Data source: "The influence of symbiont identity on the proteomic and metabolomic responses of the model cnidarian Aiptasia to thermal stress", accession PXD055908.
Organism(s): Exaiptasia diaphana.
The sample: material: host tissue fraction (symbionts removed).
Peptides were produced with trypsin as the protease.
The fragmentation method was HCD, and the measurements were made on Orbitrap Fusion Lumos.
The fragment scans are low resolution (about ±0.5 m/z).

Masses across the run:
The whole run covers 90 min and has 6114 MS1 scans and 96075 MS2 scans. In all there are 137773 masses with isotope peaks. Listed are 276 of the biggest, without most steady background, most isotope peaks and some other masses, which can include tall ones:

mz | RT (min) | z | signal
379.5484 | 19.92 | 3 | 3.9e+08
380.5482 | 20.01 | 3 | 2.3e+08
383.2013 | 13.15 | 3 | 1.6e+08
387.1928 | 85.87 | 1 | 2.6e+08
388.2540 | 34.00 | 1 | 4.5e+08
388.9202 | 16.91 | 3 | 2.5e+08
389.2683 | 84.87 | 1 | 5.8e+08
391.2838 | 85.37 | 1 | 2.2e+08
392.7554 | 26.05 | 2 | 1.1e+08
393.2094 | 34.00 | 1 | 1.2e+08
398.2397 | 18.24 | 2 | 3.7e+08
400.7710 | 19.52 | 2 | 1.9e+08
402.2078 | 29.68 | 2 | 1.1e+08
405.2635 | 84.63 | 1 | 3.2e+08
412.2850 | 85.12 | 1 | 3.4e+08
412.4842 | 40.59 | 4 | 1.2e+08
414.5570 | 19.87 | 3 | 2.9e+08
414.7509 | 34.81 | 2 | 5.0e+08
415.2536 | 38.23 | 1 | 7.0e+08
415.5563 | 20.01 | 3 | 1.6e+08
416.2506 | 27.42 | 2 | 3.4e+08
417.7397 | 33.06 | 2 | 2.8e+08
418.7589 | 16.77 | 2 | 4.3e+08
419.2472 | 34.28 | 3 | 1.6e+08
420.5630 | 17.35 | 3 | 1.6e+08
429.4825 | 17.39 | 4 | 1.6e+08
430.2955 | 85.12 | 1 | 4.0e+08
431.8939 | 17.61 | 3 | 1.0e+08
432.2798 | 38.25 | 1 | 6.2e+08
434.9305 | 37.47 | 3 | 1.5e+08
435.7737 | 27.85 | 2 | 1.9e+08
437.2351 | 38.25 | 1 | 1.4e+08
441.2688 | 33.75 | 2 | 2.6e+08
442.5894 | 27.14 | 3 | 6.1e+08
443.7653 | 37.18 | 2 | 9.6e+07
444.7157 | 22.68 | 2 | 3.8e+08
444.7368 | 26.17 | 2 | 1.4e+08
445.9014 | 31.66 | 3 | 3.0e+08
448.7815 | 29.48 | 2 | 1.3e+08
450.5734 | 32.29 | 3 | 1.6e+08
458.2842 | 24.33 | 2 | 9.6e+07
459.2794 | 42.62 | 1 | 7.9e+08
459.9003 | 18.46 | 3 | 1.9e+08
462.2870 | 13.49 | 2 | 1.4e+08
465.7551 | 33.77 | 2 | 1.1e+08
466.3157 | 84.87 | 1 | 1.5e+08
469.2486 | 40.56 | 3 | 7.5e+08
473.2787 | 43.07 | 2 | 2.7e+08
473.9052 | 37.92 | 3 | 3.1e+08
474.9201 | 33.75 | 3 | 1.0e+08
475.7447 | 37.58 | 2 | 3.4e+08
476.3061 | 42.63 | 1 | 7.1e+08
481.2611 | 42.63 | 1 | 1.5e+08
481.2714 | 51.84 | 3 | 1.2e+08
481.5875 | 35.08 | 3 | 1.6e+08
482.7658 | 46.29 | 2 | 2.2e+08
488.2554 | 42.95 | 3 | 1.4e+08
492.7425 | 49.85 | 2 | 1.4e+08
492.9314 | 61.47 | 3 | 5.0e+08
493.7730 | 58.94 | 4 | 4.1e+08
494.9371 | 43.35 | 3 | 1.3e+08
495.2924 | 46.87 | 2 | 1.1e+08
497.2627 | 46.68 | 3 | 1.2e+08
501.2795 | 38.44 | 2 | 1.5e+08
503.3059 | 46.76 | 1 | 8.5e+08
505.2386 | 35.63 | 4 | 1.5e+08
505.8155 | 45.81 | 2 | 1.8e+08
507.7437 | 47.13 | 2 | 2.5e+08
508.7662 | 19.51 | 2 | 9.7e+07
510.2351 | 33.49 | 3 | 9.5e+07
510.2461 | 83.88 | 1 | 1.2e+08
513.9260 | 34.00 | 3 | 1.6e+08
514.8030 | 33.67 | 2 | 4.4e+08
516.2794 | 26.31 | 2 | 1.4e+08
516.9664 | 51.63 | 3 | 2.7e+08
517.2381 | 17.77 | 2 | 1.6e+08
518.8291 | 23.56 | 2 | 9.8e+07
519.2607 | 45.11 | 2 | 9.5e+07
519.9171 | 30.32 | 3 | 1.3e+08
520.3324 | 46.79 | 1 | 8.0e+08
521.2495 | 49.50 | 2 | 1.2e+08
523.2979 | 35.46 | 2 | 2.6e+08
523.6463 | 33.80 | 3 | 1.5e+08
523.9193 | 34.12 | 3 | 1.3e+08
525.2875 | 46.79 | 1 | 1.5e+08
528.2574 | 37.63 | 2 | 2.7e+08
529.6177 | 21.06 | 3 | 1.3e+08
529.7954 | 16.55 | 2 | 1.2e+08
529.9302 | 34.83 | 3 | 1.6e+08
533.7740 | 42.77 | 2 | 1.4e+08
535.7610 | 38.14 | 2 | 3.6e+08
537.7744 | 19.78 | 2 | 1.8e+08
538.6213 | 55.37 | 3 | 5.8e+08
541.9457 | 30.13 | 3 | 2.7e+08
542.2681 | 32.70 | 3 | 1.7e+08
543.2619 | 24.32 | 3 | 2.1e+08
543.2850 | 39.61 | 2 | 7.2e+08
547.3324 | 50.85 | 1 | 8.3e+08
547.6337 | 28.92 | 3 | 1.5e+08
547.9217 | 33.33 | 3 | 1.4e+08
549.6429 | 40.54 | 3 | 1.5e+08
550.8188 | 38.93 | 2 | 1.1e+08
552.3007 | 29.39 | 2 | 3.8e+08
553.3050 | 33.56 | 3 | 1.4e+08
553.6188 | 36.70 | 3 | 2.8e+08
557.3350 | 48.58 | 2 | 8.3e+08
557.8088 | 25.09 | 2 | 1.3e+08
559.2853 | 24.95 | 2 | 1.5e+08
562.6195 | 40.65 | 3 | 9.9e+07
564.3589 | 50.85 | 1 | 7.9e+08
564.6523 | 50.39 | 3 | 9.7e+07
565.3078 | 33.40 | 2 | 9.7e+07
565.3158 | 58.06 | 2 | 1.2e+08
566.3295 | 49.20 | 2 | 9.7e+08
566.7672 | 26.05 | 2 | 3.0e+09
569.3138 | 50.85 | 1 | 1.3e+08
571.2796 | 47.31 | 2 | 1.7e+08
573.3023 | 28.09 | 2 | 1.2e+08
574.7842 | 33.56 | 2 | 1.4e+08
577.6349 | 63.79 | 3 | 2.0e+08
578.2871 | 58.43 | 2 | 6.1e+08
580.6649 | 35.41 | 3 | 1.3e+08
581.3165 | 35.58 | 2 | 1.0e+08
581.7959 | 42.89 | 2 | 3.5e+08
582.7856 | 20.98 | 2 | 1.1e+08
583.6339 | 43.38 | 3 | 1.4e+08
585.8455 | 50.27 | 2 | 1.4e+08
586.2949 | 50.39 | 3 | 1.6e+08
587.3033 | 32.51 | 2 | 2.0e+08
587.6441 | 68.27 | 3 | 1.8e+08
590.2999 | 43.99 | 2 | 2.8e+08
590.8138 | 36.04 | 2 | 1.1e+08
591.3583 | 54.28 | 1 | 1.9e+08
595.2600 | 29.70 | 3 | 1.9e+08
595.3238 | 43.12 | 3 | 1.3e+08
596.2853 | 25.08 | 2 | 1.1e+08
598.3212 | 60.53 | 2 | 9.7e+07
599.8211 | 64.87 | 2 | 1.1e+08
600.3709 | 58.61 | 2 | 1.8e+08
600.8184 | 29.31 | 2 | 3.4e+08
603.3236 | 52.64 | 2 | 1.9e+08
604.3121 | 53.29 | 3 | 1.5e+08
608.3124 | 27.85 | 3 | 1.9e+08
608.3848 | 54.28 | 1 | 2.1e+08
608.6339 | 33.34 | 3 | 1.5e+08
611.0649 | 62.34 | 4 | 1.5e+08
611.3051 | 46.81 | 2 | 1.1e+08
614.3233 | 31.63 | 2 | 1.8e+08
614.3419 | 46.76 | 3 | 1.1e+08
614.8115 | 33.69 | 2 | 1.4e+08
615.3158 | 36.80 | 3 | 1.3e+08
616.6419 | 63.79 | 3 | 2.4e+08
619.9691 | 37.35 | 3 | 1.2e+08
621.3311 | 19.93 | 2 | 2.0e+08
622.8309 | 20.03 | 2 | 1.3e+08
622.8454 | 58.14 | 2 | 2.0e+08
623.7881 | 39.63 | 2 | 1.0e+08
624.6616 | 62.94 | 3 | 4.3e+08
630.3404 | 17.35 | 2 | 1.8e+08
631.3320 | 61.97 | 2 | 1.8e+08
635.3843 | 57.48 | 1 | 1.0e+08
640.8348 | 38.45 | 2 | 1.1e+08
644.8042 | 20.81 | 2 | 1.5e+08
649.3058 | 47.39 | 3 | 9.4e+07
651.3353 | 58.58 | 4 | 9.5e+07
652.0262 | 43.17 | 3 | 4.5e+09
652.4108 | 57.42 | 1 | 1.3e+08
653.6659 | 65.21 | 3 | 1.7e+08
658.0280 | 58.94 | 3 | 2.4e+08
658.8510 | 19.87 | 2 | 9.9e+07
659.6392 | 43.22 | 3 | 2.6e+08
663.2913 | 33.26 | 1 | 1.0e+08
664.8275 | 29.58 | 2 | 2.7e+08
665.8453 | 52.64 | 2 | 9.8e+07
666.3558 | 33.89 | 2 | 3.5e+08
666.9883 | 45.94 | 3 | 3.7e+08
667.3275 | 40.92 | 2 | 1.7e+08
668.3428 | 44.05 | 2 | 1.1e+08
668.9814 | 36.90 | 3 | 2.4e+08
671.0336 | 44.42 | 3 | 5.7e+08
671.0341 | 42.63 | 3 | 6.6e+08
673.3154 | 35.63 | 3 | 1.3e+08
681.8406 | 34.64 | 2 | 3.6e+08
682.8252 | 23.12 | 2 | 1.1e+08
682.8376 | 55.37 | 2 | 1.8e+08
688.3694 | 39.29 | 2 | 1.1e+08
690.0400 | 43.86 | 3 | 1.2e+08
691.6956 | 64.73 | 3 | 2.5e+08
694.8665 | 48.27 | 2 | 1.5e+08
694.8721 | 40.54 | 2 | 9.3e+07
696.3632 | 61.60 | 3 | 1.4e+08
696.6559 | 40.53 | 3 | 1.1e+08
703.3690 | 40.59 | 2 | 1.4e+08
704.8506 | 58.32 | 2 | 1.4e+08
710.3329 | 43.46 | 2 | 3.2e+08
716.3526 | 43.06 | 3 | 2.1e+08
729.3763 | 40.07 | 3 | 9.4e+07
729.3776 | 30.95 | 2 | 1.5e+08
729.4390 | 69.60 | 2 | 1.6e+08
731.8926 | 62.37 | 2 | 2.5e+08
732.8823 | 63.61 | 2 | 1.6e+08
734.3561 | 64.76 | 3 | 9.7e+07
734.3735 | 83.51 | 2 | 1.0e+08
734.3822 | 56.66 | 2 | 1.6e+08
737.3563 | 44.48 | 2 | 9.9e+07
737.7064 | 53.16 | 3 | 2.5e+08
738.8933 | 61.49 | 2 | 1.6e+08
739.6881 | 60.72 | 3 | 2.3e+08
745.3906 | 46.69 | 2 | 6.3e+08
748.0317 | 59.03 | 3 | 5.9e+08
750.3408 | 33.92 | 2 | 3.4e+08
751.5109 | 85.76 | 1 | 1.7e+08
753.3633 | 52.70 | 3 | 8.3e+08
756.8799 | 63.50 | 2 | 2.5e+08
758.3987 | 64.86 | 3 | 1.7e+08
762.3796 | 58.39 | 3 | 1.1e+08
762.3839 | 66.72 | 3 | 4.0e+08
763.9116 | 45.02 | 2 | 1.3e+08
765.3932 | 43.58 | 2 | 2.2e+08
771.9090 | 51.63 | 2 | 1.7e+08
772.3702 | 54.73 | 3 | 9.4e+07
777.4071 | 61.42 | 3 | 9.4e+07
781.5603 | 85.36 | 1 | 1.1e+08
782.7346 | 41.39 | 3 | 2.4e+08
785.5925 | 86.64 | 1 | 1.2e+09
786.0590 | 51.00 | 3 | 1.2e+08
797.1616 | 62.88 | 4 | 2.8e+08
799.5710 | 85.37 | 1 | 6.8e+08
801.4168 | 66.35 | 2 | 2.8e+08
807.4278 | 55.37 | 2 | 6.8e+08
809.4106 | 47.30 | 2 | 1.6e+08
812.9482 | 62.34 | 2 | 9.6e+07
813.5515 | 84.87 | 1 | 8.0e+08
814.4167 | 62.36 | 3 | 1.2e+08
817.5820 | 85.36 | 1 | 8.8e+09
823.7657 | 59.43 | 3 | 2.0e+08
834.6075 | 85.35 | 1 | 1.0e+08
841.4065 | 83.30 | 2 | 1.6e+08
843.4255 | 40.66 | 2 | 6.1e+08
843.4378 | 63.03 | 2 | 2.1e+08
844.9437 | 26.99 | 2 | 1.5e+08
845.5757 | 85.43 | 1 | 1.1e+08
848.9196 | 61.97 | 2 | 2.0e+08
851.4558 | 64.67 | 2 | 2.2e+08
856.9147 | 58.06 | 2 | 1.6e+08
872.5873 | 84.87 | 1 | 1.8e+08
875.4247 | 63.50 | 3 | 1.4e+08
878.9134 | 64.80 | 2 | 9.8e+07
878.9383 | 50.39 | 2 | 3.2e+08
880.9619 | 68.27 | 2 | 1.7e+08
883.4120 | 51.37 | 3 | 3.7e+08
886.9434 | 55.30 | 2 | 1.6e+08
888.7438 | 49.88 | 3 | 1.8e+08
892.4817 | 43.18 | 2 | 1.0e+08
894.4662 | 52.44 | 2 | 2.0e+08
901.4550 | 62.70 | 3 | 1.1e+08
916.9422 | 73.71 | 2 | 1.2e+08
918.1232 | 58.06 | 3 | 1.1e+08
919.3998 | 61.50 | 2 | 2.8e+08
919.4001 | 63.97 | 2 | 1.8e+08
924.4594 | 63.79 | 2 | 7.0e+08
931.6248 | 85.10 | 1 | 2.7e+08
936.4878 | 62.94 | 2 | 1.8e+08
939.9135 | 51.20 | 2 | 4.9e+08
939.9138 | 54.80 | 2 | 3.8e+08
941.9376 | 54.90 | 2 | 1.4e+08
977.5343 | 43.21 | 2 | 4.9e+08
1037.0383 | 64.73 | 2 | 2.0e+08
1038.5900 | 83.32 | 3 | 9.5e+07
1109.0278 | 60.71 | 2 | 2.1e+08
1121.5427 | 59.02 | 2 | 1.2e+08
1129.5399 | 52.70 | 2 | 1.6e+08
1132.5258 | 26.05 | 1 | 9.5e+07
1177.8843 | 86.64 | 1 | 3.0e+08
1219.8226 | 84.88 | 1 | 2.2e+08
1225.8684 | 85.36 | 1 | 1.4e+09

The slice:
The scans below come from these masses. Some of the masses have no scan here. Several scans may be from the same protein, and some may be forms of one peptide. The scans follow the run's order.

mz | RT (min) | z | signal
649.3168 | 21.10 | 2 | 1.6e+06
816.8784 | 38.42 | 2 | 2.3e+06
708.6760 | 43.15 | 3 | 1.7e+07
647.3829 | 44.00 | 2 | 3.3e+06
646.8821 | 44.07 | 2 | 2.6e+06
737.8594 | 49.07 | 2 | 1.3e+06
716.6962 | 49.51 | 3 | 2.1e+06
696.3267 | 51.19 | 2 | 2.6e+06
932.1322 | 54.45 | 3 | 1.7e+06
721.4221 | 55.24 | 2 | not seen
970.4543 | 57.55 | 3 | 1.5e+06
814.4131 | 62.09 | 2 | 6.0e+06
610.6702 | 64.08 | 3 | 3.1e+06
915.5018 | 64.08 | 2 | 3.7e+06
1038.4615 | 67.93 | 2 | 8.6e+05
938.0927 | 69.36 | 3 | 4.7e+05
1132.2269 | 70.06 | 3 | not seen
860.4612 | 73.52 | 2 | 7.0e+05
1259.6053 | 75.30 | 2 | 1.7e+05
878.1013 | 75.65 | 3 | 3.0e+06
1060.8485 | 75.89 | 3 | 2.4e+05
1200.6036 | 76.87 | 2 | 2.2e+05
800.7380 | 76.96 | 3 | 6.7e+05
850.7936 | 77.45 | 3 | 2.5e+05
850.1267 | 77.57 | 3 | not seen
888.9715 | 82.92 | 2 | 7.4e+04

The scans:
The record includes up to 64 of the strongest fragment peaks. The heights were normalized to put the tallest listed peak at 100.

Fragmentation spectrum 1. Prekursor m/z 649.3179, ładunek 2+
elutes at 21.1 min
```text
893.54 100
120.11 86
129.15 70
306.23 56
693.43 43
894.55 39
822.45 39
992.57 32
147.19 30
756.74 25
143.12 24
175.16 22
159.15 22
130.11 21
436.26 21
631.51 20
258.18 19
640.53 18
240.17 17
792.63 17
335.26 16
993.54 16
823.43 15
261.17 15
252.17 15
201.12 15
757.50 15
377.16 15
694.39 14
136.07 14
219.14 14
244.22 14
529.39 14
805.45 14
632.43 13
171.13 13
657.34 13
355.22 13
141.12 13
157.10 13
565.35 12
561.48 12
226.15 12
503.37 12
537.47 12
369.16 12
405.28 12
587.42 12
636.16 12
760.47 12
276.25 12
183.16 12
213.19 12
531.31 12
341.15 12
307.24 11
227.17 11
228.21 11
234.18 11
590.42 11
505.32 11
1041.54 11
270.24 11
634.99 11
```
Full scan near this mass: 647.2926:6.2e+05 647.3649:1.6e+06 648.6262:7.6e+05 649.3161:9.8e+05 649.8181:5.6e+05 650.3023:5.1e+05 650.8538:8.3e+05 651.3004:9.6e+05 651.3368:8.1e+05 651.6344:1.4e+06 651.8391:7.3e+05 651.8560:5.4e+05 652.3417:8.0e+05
Fragment assignments: 147.19 y1 | 234.18 y2 | 335.26 y3 | 436.26 y4 | 565.35 y5 | 693.43 y7 | 822.45 y8 | 893.54 y9 | 992.57 y10 | 159.15 b2 | 306.23 b3 | 405.28 b4 | 129.15 y1-18 | 805.45 y8-17 | 141.12 b2-18 | 587.42 b6-18 | 640.53 p-18^2 | 120.11 immonium F | 694.39 y7 isotope | 823.43 y8 isotope | 894.55 y9 isotope | 993.54 y10 isotope
Candidates: {"TGFVAEGAETTSK": "very high, 99%"}

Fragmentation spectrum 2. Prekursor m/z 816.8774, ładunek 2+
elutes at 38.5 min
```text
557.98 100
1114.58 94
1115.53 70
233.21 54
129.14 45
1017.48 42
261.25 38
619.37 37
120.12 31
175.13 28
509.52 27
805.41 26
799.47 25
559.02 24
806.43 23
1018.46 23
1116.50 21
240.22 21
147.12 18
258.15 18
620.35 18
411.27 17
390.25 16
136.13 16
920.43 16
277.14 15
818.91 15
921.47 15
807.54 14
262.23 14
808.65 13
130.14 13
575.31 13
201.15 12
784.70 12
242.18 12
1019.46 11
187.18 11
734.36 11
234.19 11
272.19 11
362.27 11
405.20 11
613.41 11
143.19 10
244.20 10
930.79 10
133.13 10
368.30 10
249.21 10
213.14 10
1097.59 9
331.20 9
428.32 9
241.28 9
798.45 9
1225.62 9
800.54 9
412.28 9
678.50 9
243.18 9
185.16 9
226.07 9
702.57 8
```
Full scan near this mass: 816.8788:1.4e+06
Fragment assignments: 175.13 y1 | 619.37 y5 | 734.36 y6 | 805.41 y7 | 920.43 y8 | 1017.48 y9 | 509.52 y9^2 | 1114.58 y10 | 557.98 y10^2 | 261.25 b2 | 390.25 b3 | 272.19 y2-17 | 233.21 a2 | 362.27 a3 | 799.47 a7 | 120.12 immonium F | 620.35 y5 isotope | 1018.46 y9 isotope | 1115.53 y10 isotope
Candidates: {"LFEQPPDADGC[+57.0215]INR at M+1": "very high, 99%"}

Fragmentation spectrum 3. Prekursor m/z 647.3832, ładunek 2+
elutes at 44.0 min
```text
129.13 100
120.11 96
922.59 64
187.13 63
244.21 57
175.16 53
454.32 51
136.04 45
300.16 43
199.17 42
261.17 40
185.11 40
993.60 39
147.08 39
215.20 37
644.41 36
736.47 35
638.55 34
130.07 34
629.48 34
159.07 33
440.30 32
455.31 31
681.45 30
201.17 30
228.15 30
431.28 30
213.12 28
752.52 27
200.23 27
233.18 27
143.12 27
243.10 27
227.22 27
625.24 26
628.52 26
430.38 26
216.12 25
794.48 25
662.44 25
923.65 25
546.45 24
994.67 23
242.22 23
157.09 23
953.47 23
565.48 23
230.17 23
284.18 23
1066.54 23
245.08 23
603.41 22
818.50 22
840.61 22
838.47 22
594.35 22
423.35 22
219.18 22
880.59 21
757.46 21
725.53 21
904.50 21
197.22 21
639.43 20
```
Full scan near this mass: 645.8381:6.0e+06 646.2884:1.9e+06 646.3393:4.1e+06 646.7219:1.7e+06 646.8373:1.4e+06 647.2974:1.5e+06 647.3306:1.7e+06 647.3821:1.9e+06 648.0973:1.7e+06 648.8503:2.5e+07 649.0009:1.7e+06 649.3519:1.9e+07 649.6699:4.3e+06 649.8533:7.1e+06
Fragment assignments: 147.08 y1 | 244.21 y2 | 454.32 y4 | 681.45 y6 | 794.48 y7 | 922.59 y9 | 993.60 y10 | 187.13 b2 | 300.16 b3 | 129.13 y1-18 | 227.22 y2-17 | 594.35 b7-18 | 159.07 a2 | 923.65 y9 isotope | 994.67 y10 isotope
Candidates: {"GELAGAIVQPLPK at M+1": "very high, 99%"}

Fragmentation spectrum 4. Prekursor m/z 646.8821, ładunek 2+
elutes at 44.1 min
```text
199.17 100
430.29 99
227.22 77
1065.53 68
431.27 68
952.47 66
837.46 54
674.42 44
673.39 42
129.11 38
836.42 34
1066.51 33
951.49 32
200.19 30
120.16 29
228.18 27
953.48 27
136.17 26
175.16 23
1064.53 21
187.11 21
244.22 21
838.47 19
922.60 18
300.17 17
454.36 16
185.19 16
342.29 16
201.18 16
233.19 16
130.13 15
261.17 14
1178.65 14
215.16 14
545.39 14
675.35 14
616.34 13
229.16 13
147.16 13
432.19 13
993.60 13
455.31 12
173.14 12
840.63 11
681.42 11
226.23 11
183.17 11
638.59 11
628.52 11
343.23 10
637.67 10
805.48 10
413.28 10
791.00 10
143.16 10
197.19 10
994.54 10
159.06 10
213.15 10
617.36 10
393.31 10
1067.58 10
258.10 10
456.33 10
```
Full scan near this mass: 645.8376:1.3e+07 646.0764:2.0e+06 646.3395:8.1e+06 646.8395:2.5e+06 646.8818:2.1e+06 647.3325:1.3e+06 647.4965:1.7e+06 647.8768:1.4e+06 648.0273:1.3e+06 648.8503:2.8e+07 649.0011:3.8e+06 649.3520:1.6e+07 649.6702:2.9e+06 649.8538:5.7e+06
Fragment assignments: 147.16 y1 | 244.22 y2 | 454.36 y4 | 681.42 y6 | 922.60 y9 | 993.60 y10 | 187.11 b2 | 300.17 b3 | 129.11 y1-18 | 226.23 y2-18 | 159.06 a2 | 994.54 y10 isotope
Candidates: {"GELAGAIVQPLPK": "high, 90%"}

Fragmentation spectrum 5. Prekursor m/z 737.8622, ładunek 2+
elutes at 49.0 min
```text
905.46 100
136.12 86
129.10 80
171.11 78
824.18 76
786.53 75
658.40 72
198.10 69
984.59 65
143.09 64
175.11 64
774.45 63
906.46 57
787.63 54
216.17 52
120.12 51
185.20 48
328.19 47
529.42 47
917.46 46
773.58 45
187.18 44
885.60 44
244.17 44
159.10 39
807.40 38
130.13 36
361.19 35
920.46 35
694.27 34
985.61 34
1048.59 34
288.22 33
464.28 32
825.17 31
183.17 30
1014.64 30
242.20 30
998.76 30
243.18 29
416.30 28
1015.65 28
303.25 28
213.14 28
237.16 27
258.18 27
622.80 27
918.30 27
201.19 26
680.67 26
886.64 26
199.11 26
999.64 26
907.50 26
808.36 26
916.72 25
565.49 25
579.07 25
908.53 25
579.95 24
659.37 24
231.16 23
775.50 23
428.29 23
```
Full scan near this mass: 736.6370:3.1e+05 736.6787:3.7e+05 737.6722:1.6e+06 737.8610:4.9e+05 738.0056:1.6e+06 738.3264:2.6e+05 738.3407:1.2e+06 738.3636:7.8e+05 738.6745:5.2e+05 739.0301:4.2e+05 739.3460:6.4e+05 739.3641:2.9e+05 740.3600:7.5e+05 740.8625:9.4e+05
Fragment assignments: 175.11 y1 | 361.19 y2 | 428.29 b4 | 658.40 b6 | 183.17 b2-17 | 159.10 immonium W | 659.37 b6 isotope
Candidates: {"KAVEDDVEEVWR": "moderate, 70%", "something else": "very low, 30%"}

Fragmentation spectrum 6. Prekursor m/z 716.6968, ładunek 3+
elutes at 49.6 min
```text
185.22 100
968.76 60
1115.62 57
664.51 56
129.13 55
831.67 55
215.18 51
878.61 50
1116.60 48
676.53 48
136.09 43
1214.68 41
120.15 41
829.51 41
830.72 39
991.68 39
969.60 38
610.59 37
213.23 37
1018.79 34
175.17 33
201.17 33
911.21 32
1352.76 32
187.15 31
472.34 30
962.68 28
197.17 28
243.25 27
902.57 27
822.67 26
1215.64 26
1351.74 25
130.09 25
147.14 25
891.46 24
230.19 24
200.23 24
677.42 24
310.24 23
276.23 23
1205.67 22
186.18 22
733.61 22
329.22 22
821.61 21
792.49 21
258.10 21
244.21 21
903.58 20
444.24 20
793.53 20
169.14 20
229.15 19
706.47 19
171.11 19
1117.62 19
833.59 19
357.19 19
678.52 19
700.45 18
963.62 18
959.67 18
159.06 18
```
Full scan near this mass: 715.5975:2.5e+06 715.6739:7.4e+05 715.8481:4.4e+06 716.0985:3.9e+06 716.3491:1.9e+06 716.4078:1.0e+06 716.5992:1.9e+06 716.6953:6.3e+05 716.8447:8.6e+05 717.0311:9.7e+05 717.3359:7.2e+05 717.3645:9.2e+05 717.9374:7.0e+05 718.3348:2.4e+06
Fragment assignments: 175.17 y1 | 829.51 y7 | 1115.62 y10 | 1214.68 y11 | 1351.74 y12 | 676.53 y12^2 | 911.21 y16^2 | 968.76 y17^2 | 213.23 b2 | 959.67 y17-18^2 | 310.24 b3-18 | 185.22 a2 | 1116.60 y10 isotope | 1215.64 y11 isotope
Candidates: {"IVDC[+57.0215]PVIHVNGDSPEEVLR": "very high, 99%"}

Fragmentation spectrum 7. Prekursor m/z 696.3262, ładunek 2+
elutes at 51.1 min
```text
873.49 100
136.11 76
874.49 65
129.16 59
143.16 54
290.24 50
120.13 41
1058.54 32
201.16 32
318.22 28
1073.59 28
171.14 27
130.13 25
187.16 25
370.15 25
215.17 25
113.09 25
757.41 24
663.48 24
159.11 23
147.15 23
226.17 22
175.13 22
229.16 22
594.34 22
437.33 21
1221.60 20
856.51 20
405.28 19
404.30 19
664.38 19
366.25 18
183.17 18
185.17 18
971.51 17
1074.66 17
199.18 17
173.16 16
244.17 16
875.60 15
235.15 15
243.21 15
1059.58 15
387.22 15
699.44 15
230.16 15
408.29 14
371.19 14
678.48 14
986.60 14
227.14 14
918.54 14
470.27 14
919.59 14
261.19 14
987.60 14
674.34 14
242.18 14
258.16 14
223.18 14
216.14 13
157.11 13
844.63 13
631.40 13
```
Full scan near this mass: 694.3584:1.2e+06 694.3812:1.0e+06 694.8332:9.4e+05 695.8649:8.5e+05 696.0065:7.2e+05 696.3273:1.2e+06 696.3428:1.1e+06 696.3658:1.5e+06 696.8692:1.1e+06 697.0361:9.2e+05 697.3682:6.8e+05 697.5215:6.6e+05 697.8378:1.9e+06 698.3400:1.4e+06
Fragment assignments: 147.15 y1 | 261.19 y2 | 408.29 y3 | 594.34 y5 | 757.41 y6 | 856.51 y7 | 971.51 y8 | 1058.54 y9 | 1221.60 y10 | 171.14 b2 | 129.16 y1-18 | 243.21 y2-18 | 244.17 y2-17 | 143.16 a2 | 120.13 immonium F | 136.11 immonium Y | 1059.58 y9 isotope
Candidates: {"AVYSDVYDAFNK": "very high, 99%"}

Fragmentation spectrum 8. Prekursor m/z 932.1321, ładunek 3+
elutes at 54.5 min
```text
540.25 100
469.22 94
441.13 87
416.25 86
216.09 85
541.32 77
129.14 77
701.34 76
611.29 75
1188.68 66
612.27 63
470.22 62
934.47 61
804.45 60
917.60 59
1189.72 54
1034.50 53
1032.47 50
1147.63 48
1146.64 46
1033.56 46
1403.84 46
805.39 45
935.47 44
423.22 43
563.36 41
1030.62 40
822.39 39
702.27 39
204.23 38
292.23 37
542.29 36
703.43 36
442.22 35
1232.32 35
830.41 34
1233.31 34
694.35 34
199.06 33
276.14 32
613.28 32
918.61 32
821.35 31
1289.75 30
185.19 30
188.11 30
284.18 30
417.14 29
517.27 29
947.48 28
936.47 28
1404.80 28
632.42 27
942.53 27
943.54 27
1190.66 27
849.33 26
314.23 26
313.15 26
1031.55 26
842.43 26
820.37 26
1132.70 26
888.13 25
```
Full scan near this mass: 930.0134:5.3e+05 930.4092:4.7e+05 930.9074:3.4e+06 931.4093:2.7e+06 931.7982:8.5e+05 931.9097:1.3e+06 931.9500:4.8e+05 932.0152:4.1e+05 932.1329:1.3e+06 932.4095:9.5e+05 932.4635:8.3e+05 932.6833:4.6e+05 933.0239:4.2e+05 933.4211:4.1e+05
Fragment assignments: 517.27 y4 | 632.42 y5 | 703.43 y6 | 804.45 y7 | 917.60 y8 | 1030.62 y9 | 1188.68 y11 | 1403.84 y13 | 1232.32 y23^2 | 1289.75 y24^2 | 216.09 b2 | 129.14 y1-18 | 199.06 b2-17 | 313.15 b3-18 | 188.11 a2 | 888.13 y25-18^3 or y25-17^3 | 918.61 y8 isotope | 1031.55 y9 isotope | 1189.72 y11 isotope | 1404.80 y13 isotope
Candidates: {"NTDPSAM[+15.9949]TSEQVLSQGTLLTADEIKK at M+1": "high, 90%"}

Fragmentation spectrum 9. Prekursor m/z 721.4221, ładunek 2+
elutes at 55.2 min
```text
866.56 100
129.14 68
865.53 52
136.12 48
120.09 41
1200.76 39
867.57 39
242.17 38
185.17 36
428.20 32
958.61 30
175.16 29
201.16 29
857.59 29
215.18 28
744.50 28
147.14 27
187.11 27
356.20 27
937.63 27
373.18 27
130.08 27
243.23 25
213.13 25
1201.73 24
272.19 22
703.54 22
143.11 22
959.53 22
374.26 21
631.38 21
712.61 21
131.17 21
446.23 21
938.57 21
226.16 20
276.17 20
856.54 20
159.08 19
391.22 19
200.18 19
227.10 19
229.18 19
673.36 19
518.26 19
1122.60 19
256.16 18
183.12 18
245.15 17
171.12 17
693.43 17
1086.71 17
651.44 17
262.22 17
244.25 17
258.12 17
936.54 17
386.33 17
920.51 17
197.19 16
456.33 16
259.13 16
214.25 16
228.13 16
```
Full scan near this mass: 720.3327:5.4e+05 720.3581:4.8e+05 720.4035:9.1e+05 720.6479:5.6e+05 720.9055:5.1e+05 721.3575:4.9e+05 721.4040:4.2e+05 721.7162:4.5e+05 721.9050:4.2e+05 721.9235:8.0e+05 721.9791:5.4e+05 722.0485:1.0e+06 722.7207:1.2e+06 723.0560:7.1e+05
Fragment assignments: 175.16 y1 | 276.17 y2 | 518.26 y4 | 631.38 y5 | 744.50 y6 | 857.59 y7 | 958.61 y8 | 1086.71 y9 | 1200.76 y10 | 242.17 b2 | 356.20 b3 | 456.33 a4 | 712.61 p-18^2 | 959.53 y8 isotope | 1201.73 y10 isotope
Candidates: {"LQNQTLLLEITR": "very high, 99%"}

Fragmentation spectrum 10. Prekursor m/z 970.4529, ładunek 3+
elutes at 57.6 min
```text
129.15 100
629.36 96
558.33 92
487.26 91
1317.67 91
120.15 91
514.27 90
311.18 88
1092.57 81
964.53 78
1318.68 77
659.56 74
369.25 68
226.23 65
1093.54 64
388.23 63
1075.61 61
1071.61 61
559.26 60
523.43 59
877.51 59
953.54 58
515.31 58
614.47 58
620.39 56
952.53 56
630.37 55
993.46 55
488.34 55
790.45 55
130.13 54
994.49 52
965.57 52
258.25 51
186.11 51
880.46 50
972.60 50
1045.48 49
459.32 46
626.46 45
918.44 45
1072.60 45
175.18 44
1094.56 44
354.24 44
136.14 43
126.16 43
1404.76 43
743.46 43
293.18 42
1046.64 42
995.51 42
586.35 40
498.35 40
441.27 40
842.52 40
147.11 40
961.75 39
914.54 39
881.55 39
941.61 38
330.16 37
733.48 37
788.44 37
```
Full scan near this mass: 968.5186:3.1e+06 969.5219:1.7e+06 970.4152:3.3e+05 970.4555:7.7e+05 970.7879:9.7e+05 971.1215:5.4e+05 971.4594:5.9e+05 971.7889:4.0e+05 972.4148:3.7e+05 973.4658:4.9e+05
Fragment assignments: 147.11 y1 | 620.39 y5 | 733.48 y6 | 790.45 y7 | 877.51 y8 | 964.53 y9 | 1092.57 y10 | 659.56 y12^2 | 1404.76 y13 | 586.35 b4 | 788.44 b6 | 459.32 b7^2 | 1045.48 b8 | 523.43 b8^2 | 129.15 y1-18 | 1317.67 y12 or y23^2 | 120.15 immonium F | 136.14 immonium Y | 965.57 y9 isotope | 1093.54 y10 isotope
Candidates: {"M[+15.9949]KYFSDEQLSFLSPQQSSGLTDEQK": "very high, 99%"}

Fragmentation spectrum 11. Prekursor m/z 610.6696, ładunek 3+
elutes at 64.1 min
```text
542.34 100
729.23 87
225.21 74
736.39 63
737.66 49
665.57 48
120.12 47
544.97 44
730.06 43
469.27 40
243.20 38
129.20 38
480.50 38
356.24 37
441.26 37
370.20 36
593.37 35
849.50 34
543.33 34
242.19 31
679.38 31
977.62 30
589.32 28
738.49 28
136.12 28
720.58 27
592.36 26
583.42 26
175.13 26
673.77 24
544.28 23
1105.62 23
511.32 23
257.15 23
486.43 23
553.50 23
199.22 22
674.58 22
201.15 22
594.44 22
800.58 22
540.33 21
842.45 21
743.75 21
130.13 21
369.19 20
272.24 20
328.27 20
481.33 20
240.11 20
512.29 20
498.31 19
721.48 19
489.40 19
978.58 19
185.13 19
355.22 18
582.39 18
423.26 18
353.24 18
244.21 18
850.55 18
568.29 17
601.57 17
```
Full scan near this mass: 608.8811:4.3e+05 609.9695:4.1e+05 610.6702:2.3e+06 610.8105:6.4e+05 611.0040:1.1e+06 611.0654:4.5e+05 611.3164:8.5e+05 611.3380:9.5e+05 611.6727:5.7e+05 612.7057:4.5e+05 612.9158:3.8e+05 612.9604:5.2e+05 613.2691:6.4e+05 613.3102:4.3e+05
Fragment assignments: 175.13 y1 | 542.34 y5 | 679.38 y6 | 736.39 y7 | 849.50 y8 | 977.62 y9 | 489.40 y9^2 | 1105.62 y10 | 553.50 y10^2 | 673.77 y12^2 | 243.20 b2 | 356.24 b3 | 729.23 b13^2 | 328.27 a3 | 369.19 y10^3 or y7^2 | 543.33 y5 isotope | 850.55 y8 isotope | 978.58 y9 isotope
Candidates: {"[+42.0106]-SLIQQIQQLGHPAQAR": "very high, 99%"}

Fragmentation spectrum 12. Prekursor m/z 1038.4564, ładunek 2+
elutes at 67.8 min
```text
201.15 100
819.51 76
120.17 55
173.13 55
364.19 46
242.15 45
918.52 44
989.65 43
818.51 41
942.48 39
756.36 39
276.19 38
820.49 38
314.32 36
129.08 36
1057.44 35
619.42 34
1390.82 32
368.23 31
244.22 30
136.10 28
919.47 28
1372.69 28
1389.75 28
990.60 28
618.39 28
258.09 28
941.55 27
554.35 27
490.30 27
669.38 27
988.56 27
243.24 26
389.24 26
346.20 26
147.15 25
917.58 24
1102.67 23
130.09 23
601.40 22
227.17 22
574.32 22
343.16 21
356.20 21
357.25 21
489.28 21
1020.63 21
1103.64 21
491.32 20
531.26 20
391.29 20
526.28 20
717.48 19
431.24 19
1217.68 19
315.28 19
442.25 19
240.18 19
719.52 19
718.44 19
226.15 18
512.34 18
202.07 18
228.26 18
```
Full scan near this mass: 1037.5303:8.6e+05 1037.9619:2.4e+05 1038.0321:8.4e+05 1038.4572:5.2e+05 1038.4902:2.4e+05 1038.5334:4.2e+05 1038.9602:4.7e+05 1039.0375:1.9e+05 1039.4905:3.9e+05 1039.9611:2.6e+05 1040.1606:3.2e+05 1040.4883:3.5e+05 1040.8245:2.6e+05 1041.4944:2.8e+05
Fragment assignments: 147.15 y1 | 276.19 y2 | 391.29 y3 | 554.35 y4 | 669.38 y5 | 756.36 y6 | 942.48 y7 | 1057.44 y8 | 1372.69 y11 | 364.19 b3 | 129.08 y1-18 | 258.09 y2-18 | 346.20 b3-18 | 574.32 b5-17 | 1389.75 b12-18 | 136.10 immonium Y
Candidates: {"FTDINLSDLDWSDYDEK": "very high, 99%"}

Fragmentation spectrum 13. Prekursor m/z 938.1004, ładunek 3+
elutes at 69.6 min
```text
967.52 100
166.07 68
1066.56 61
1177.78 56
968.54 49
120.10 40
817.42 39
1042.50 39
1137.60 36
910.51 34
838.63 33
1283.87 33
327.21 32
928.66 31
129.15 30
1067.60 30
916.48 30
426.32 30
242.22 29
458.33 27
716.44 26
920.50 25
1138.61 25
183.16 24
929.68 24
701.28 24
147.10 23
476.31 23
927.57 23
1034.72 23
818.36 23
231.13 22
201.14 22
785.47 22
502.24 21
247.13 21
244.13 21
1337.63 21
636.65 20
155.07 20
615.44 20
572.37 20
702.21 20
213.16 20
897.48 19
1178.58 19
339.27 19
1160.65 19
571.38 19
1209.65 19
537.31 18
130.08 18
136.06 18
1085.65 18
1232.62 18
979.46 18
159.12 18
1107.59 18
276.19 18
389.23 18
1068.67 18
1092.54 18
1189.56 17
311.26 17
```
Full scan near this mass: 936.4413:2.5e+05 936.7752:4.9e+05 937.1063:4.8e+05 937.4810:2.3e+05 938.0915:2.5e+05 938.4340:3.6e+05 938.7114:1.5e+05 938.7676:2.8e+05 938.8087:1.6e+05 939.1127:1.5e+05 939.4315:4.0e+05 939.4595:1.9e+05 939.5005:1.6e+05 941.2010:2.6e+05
Fragment assignments: 147.10 y1 | 389.23 y3 | 476.31 y4 | 910.51 y8 | 967.52 y9 | 1066.56 y10 | 1137.60 y11 | 979.46 y19^2 | 155.07 b2 | 339.27 b4 | 426.32 b5 | 927.57 b9 | 1042.50 b10 | 1189.56 b11 | 838.63 b16^2 | 129.15 y1-18 | 242.22 y2-18 | 458.33 y4-18 | 311.26 a4 | 120.10 immonium F | 159.12 immonium W | 968.54 y9 isotope | 1067.60 y10 isotope | 1138.61 y11 isotope
Candidates: {"GPIASWDEADFTEANAAVGGFTESEIK": "very high, 99%"}

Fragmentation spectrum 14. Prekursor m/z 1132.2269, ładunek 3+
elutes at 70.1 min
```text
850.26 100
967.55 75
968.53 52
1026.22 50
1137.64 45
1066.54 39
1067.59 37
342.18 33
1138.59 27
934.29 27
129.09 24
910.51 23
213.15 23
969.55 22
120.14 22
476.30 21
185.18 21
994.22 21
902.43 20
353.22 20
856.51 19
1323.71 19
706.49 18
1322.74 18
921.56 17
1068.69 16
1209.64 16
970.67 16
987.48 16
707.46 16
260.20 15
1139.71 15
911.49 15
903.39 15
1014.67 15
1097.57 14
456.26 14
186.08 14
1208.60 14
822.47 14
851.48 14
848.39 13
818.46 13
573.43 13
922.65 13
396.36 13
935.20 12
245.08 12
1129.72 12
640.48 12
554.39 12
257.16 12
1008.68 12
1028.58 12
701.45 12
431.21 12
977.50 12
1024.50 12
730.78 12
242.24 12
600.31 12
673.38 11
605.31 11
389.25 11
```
Compared with scan 13, the neutral mass is about 582.38 Da heavier. Recurring here: scan 13's y3, y4, y8, y9, y10 and y11. Moved by the same mass, divided by the ion's charge: that scan's b4 to 921.56 (b9 here), b5 to 1008.68 (b10 here), b16^2 to 1129.72 (b21^2 here).
Fragment assignments: 260.20 y2 | 389.25 y3 | 476.30 y4 | 605.31 y5 | 706.49 y6 | 910.51 y8 | 967.55 y9 | 1066.54 y10 | 1137.64 y11 | 1208.60 y12 | 1322.74 y13 | 213.15 b2 | 342.18 b3 | 640.48 b6 | 921.56 b9 | 1008.68 b10 | 1129.72 b21^2 | 129.09 y1-18 | 242.24 y2-18 | 185.18 a2 | 120.14 immonium F | 911.49 y8 isotope | 922.65 b9 isotope | 968.53 y9 isotope | 1138.59 y11 isotope | 1323.71 y13 isotope
Candidates: {"LVEIKGPIASWDEADFTEANAAVGGFTESEIK": "very high, 99%"}

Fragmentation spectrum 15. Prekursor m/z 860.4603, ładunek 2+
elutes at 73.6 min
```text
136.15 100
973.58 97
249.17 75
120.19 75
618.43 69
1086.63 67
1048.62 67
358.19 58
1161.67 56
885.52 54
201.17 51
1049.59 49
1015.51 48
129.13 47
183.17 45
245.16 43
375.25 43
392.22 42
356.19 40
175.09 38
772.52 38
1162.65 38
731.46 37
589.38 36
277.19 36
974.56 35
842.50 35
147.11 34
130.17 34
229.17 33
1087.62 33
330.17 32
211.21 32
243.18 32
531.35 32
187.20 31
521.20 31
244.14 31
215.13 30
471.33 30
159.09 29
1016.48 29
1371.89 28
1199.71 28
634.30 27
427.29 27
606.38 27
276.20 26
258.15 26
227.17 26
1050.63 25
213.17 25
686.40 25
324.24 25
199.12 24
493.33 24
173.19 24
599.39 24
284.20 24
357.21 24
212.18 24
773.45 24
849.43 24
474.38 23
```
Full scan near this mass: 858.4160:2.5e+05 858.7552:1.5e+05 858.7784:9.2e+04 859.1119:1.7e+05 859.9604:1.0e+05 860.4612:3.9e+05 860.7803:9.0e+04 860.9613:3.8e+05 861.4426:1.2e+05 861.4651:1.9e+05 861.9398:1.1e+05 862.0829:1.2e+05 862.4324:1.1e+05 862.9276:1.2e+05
Fragment assignments: 147.11 y1 | 276.20 y2 | 375.25 y3 | 474.38 y4 | 531.35 y5 | 618.43 y6 | 731.46 y7 | 973.58 y9 | 1086.63 y10 | 1199.71 y11 | 277.19 b2 | 392.22 b3 | 521.20 b4 | 634.30 b5 | 129.13 y1-18 | 258.15 y2-18 | 249.17 a2 | 493.33 a4 | 606.38 a5 | 974.56 y9 isotope | 1087.62 y10 isotope
Candidates: {"YLDELLNQLSGVVEK": "very high, 99%"}

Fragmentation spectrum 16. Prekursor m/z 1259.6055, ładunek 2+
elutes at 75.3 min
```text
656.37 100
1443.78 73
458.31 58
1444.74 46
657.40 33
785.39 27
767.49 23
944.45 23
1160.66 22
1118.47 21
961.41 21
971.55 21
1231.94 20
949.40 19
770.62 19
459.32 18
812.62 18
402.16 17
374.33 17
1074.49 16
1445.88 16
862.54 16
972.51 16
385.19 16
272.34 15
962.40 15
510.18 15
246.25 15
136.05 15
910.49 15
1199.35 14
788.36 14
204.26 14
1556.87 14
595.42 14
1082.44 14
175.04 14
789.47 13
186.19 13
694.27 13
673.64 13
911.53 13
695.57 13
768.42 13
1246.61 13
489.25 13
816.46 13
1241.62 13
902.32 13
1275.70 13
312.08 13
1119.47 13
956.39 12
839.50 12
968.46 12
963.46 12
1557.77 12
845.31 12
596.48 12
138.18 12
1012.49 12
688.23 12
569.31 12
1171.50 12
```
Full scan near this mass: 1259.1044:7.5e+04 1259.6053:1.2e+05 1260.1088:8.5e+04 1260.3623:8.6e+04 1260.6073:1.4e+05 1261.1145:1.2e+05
Fragment assignments: 246.25 y2 | 458.31 y4 | 656.37 y6 | 785.39 y7 | 971.55 y8 | 1118.47 y9 | 1443.78 y12 | 1556.87 y13 | 175.04 b2 | 402.16 b4 | 489.25 b5 | 961.41 b9 | 1074.49 b10 | 1171.50 b11 | 767.49 y7-18 | 385.19 b4-17 | 845.31 b8-17 | 944.45 b9-17 | 459.32 y4 isotope | 657.40 y6 isotope | 962.40 b9 isotope | 972.51 y8 isotope | 1119.47 y9 isotope | 1444.74 y12 isotope | 1557.77 y13 isotope
Candidates: {"SSNLSEEDVLPDLFWEPTPDVK at M+1": "very high, 99%"}

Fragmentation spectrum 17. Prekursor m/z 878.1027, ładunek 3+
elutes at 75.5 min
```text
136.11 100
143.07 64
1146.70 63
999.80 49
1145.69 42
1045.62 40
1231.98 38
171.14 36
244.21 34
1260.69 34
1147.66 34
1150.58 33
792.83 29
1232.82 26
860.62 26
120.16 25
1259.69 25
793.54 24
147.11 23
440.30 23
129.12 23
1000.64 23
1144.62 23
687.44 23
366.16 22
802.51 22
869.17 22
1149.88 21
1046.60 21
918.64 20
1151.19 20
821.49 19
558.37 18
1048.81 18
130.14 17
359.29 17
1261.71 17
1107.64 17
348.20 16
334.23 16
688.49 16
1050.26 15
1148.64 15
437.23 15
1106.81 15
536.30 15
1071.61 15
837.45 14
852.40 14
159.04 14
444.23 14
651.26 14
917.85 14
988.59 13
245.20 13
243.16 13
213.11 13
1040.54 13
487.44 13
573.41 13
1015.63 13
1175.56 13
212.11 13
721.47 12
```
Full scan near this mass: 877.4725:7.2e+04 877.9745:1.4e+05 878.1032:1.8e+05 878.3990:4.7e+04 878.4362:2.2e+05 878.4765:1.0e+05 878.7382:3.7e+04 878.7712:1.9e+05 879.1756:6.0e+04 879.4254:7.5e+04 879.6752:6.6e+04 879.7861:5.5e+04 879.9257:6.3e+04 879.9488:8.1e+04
Fragment assignments: 147.11 y1 | 359.29 y3 | 487.44 y4 | 244.21 y4^2 | 558.37 y5 | 687.44 y6 | 802.51 y7 | 988.59 y8 | 1045.62 y9 | 1146.70 y10 | 1259.69 y11 | 860.62 y15^2 | 999.80 y17^2 | 1106.81 y19^2 | 1231.98 y21^2 | 171.14 b2 | 334.23 b3 | 536.30 b5 | 129.12 y1-18 | 143.07 a2 | 120.16 immonium F | 136.11 immonium Y | 159.04 immonium W | 1046.60 y9 isotope | 1147.66 y10 isotope
Candidates: {"AVYSDVYDAFNKLTGWDEAQLVK": "very high, 99%"}

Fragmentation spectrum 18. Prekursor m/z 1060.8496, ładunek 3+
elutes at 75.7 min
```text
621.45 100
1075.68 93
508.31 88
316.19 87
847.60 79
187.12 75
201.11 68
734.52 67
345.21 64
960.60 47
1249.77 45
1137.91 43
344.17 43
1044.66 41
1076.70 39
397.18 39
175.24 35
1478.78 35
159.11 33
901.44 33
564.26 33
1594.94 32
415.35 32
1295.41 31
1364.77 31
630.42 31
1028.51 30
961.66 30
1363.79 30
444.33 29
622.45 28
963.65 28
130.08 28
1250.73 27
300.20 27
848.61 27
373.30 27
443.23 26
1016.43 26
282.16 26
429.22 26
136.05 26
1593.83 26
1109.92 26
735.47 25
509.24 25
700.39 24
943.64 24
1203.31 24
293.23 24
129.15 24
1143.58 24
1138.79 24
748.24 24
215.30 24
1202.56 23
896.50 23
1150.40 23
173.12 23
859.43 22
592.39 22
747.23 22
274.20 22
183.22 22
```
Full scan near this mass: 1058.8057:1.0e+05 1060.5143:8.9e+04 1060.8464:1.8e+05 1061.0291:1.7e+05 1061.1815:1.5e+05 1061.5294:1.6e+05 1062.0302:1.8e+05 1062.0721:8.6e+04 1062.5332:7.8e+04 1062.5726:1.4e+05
Fragment assignments: 373.30 y3 | 444.33 y4 | 630.42 y5 | 943.64 y8 | 1044.66 y18^2 | 1137.91 y20^2 | 1202.56 y21^2 | 901.44 y24^3 | 187.12 b2 | 316.19 b3 | 592.39 b5 | 963.65 b9 | 129.15 y1-18 | 130.08 y1-17 | 1109.92 b20-18^2 | 136.05 immonium Y | 159.11 immonium W
Candidates: {"GEEYLGQEGEATEEIEDDNKSILWALLK at M+1": "high, 85%", "something else": "very low, 15%"}

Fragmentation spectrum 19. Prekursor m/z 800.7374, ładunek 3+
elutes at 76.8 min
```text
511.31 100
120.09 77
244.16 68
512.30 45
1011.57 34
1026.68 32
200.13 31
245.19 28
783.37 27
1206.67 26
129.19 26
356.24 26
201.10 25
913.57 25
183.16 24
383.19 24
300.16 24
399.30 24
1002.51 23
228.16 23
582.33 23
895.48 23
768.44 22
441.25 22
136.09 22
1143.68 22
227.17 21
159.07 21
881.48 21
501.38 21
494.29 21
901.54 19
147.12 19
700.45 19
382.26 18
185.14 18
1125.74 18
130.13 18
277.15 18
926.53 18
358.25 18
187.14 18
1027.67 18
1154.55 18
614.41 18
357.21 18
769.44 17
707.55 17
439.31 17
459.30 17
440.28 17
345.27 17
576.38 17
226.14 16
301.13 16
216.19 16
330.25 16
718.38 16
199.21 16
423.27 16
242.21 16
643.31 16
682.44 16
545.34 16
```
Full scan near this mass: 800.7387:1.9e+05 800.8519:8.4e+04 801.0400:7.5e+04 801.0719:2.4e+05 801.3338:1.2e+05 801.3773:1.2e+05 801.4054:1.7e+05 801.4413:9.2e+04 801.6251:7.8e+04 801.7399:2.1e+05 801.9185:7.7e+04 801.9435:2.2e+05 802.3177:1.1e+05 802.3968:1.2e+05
Fragment assignments: 147.12 y1 | 244.16 y2 | 501.38 y5 | 614.41 y6 | 901.54 y9 | 1002.51 y10 | 1206.67 y12 | 358.25 b3 | 459.30 b4 | 643.31 b6 | 700.45 b7 | 129.19 y1-18 | 226.14 y2-18 | 783.37 y8-17 | 441.25 b4-18 | 682.44 b7-18 | 330.25 a3 | 227.17 y2-17 or b2-18 | 120.09 immonium F | 136.09 immonium Y
Candidates: {"EDLTALGYFAIGM[+15.9949]TTGEIGSIPK": "very high, 99%"}

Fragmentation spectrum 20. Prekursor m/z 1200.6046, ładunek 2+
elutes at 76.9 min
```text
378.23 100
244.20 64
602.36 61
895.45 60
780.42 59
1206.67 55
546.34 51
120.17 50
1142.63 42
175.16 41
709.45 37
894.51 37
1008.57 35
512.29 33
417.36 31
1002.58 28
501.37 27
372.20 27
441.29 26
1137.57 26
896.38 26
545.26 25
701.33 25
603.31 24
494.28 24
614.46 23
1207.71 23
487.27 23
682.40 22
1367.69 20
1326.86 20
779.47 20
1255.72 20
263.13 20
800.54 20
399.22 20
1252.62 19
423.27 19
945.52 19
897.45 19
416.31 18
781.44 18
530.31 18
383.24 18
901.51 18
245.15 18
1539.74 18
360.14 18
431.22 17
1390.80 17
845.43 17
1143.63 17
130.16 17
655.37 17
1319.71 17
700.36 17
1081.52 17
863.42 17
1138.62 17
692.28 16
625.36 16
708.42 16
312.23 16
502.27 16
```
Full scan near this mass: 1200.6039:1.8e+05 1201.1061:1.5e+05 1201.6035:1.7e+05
The same neutral mass as scan 19, at another charge and at about the same time. Recurring here: scan 19's b7, y2, y5, y6, y9, y10 and y12.
Fragment assignments: 244.20 y2 | 501.37 y5 | 614.46 y6 | 800.54 y8 | 901.51 y9 | 1002.58 y10 | 1206.67 y12 | 1319.71 y13 | 1390.80 y14 | 530.31 b5 | 700.36 b7 | 863.42 b8 | 1081.52 b10 | 130.16 y1-17 | 441.29 b4-18 | 512.29 b5-18 | 625.36 b6-18 | 682.40 b7-18 | 845.43 b8-18 | 431.22 a4 | 120.17 immonium F | 1207.71 y12 isotope
Candidates: {"EDLTALGYFAIGM[+15.9949]TTGEIGSIPK": "very high, 99%"}

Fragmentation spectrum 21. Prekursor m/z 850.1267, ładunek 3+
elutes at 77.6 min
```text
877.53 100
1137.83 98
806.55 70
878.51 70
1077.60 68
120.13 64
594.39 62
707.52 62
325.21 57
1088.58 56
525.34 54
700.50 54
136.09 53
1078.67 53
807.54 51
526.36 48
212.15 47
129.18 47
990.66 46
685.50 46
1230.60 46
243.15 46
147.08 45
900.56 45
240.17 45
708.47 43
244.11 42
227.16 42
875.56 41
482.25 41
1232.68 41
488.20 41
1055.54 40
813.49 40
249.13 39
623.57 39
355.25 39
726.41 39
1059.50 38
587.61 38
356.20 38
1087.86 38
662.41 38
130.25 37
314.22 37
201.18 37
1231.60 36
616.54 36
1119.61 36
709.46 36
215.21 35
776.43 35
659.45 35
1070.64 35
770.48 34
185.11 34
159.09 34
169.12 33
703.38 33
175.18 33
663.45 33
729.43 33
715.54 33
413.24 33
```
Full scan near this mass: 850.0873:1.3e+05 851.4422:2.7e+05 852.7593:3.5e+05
Fragment assignments: 147.08 y1 | 594.39 y5 | 707.52 y6 | 806.55 y7 | 990.66 y9 | 1119.61 y10 | 1232.68 y11 | 703.38 b7 | 1077.60 b11 | 623.57 b13^2 | 715.54 b15^2 | 129.18 y1-18 | 877.53 y8 or b9 | 120.13 immonium F | 136.09 immonium Y | 1078.67 b11 isotope
Candidates: {"LFGSQVASSAEPAALELAVINYGIK": "very high, 99%"}

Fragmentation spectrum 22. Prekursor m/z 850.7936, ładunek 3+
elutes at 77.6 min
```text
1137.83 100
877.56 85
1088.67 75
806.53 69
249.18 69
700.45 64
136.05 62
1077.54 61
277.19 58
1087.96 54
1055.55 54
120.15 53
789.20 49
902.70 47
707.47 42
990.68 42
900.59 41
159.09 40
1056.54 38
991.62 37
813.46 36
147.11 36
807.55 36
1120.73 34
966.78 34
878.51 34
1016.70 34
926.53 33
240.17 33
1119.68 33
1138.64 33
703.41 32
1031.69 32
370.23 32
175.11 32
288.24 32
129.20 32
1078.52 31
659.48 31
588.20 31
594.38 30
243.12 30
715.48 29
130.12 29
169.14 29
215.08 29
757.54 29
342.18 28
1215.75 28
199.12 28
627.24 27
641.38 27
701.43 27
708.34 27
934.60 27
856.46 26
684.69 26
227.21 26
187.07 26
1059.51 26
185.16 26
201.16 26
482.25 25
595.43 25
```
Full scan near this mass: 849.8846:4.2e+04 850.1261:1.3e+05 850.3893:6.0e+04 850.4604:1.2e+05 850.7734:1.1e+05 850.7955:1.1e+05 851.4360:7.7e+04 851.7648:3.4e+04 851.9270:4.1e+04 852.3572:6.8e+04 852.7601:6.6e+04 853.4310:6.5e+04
Fragment assignments: 147.11 y1 | 594.38 y5 | 707.47 y6 | 806.53 y7 | 877.56 y8 | 990.68 y9 | 1119.68 y10 | 703.41 b7 | 1077.54 b11 | 588.20 b12^2 | 715.48 b15^2 | 1215.75 y11-17 | 1059.51 b11-18 | 243.12 b2-18 or y2-17 | 120.15 immonium F | 136.05 immonium Y | 807.55 y7 isotope | 878.51 y8 isotope | 1078.52 b11 isotope
Candidates: {"LFGSQVASSAEPAALELAVINYGIK at M+2": "very high, 99%"}

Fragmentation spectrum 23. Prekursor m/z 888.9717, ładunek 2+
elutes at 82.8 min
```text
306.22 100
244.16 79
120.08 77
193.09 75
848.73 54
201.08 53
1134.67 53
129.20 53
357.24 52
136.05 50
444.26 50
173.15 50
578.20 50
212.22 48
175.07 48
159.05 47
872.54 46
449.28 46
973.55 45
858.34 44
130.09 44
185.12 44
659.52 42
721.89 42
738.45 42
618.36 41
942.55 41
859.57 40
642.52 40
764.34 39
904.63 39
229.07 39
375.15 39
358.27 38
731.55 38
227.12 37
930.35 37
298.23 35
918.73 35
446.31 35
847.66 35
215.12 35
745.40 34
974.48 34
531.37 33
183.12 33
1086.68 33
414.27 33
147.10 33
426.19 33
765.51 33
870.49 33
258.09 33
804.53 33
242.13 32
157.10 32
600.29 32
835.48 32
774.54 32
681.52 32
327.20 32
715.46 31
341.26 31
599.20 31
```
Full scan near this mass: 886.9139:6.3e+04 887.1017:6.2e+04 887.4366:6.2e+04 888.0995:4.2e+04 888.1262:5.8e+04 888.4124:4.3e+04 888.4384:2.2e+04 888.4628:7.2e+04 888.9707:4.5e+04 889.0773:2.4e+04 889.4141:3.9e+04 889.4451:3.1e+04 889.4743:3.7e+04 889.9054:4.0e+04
Against scan 15, the neutral mass is about 57.02 Da heavier. Shared peaks include that scan's y1, y3, y5, y6, y7, y9 and y10. Shifted by that mass: scan 15's b3 to 449.28, b4 to 578.20.
Fragment assignments: 147.10 y1 | 375.15 y3 | 531.37 y5 | 618.36 y6 | 731.55 y7 | 973.55 y9 | 1086.68 y10 | 449.28 b3 | 578.20 b4 | 804.53 b6 | 193.09 a1 | 306.22 a2 | 136.05 immonium Y | 974.48 y9 isotope
Candidates: {"[+57.0215]-YLDELLNQLSGVVEK": "moderate, 70%", "something else": "very low, 30%"}

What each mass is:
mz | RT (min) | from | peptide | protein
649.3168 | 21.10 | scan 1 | TGFVAEGAETTSK | Uncharacterized protein (A0A913WPV5)
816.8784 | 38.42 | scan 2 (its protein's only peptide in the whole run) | LFEQPPDADGC[+57.0215]INR at M+1 | Oxysterol-binding protein (A0A913Y4E5) (rests on one peptide)
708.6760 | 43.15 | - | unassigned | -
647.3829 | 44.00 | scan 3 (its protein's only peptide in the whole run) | GELAGAIVQPLPK at M+1 | Oxysterol-binding protein (A0A913Y4E5) (rests on one peptide)
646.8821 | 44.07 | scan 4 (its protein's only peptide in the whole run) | GELAGAIVQPLPK | Oxysterol-binding protein (A0A913Y4E5) (rests on one peptide)
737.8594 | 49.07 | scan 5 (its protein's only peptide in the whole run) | KAVEDDVEEVWR (uncertain) | Protoheme IX farnesyltransferase, mitochondrial (A0A913XWK7), if the peptide is right (rests on one peptide)
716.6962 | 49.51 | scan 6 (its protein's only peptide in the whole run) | IVDC[+57.0215]PVIHVNGDSPEEVLR | Transketolase-like pyrimidine-binding domain-containing protein (A0A913WST3) (rests on one peptide)
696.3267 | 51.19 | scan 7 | AVYSDVYDAFNK | WAP domain-containing protein (A0A913XG69)
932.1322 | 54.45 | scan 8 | NTDPSAM[+15.9949]TSEQVLSQGTLLTADEIKK at M+1 | WAP domain-containing protein (A0A913XG69)
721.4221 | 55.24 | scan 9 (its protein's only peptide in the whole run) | LQNQTLLLEITR | Uncharacterized protein (A0A913YMK6) (rests on one peptide)
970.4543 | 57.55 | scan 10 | M[+15.9949]KYFSDEQLSFLSPQQSSGLTDEQK | WAP domain-containing protein (A0A913XG69)
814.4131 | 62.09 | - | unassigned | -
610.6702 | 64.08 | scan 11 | [+42.0106]-SLIQQIQQLGHPAQAR | Uncharacterized protein (A0A913X4E5)
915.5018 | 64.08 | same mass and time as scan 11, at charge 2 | [+42.0106]-SLIQQIQQLGHPAQAR | Uncharacterized protein (A0A913X4E5)
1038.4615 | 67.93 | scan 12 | FTDINLSDLDWSDYDEK | Uncharacterized protein (A0A913WPV5)
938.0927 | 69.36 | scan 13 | GPIASWDEADFTEANAAVGGFTESEIK | WAP domain-containing protein (A0A913XG69)
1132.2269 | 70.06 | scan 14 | LVEIKGPIASWDEADFTEANAAVGGFTESEIK | WAP domain-containing protein (A0A913XG69)
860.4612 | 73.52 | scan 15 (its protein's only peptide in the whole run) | YLDELLNQLSGVVEK | SCD domain-containing protein (A0A913YTU2) (rests on one peptide)
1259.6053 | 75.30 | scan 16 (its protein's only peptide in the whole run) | SSNLSEEDVLPDLFWEPTPDVK at M+1 | Oxysterol-binding protein (A0A913Y4E5) (rests on one peptide)
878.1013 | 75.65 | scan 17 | AVYSDVYDAFNKLTGWDEAQLVK | WAP domain-containing protein (A0A913XG69)
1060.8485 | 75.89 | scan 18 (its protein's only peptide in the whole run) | GEEYLGQEGEATEEIEDDNKSILWALLK at M+1 | Oxysterol-binding protein (A0A913Y4E5) (rests on one peptide)
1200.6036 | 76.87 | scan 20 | EDLTALGYFAIGM[+15.9949]TTGEIGSIPK | WAP domain-containing protein (A0A913XG69)
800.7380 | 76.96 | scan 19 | EDLTALGYFAIGM[+15.9949]TTGEIGSIPK | WAP domain-containing protein (A0A913XG69)
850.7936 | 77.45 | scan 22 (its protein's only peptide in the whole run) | LFGSQVASSAEPAALELAVINYGIK at M+2 | Carbonic anhydrase (A0A913WWL4) (rests on one peptide)
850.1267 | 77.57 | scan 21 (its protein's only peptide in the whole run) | LFGSQVASSAEPAALELAVINYGIK | Carbonic anhydrase (A0A913WWL4) (rests on one peptide)
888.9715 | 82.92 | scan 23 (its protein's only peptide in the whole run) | [+57.0215]-YLDELLNQLSGVVEK (uncertain) | SCD domain-containing protein (A0A913YTU2), if the peptide is right (rests on one peptide)

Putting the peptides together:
- Scans 1 and 12: 2 peptides of Uncharacterized protein (A0A913WPV5). These scans cover residues 114-143 of its 162 residues.
- Scans 2, 3, 4, 16 and 18: 4 peptides of Oxysterol-binding protein (A0A913Y4E5). These scans cover residues 245-257, 360-387, 624-645 and 712-725 of its 900 residues.
- Scans 7, 8, 10, 13, 14, 17, 19 and 20: 7 peptides of WAP domain-containing protein (A0A913XG69). These scans cover residues 909-934, 1040-1085, 1090-1121 and 1144-1168 of its 1212 residues.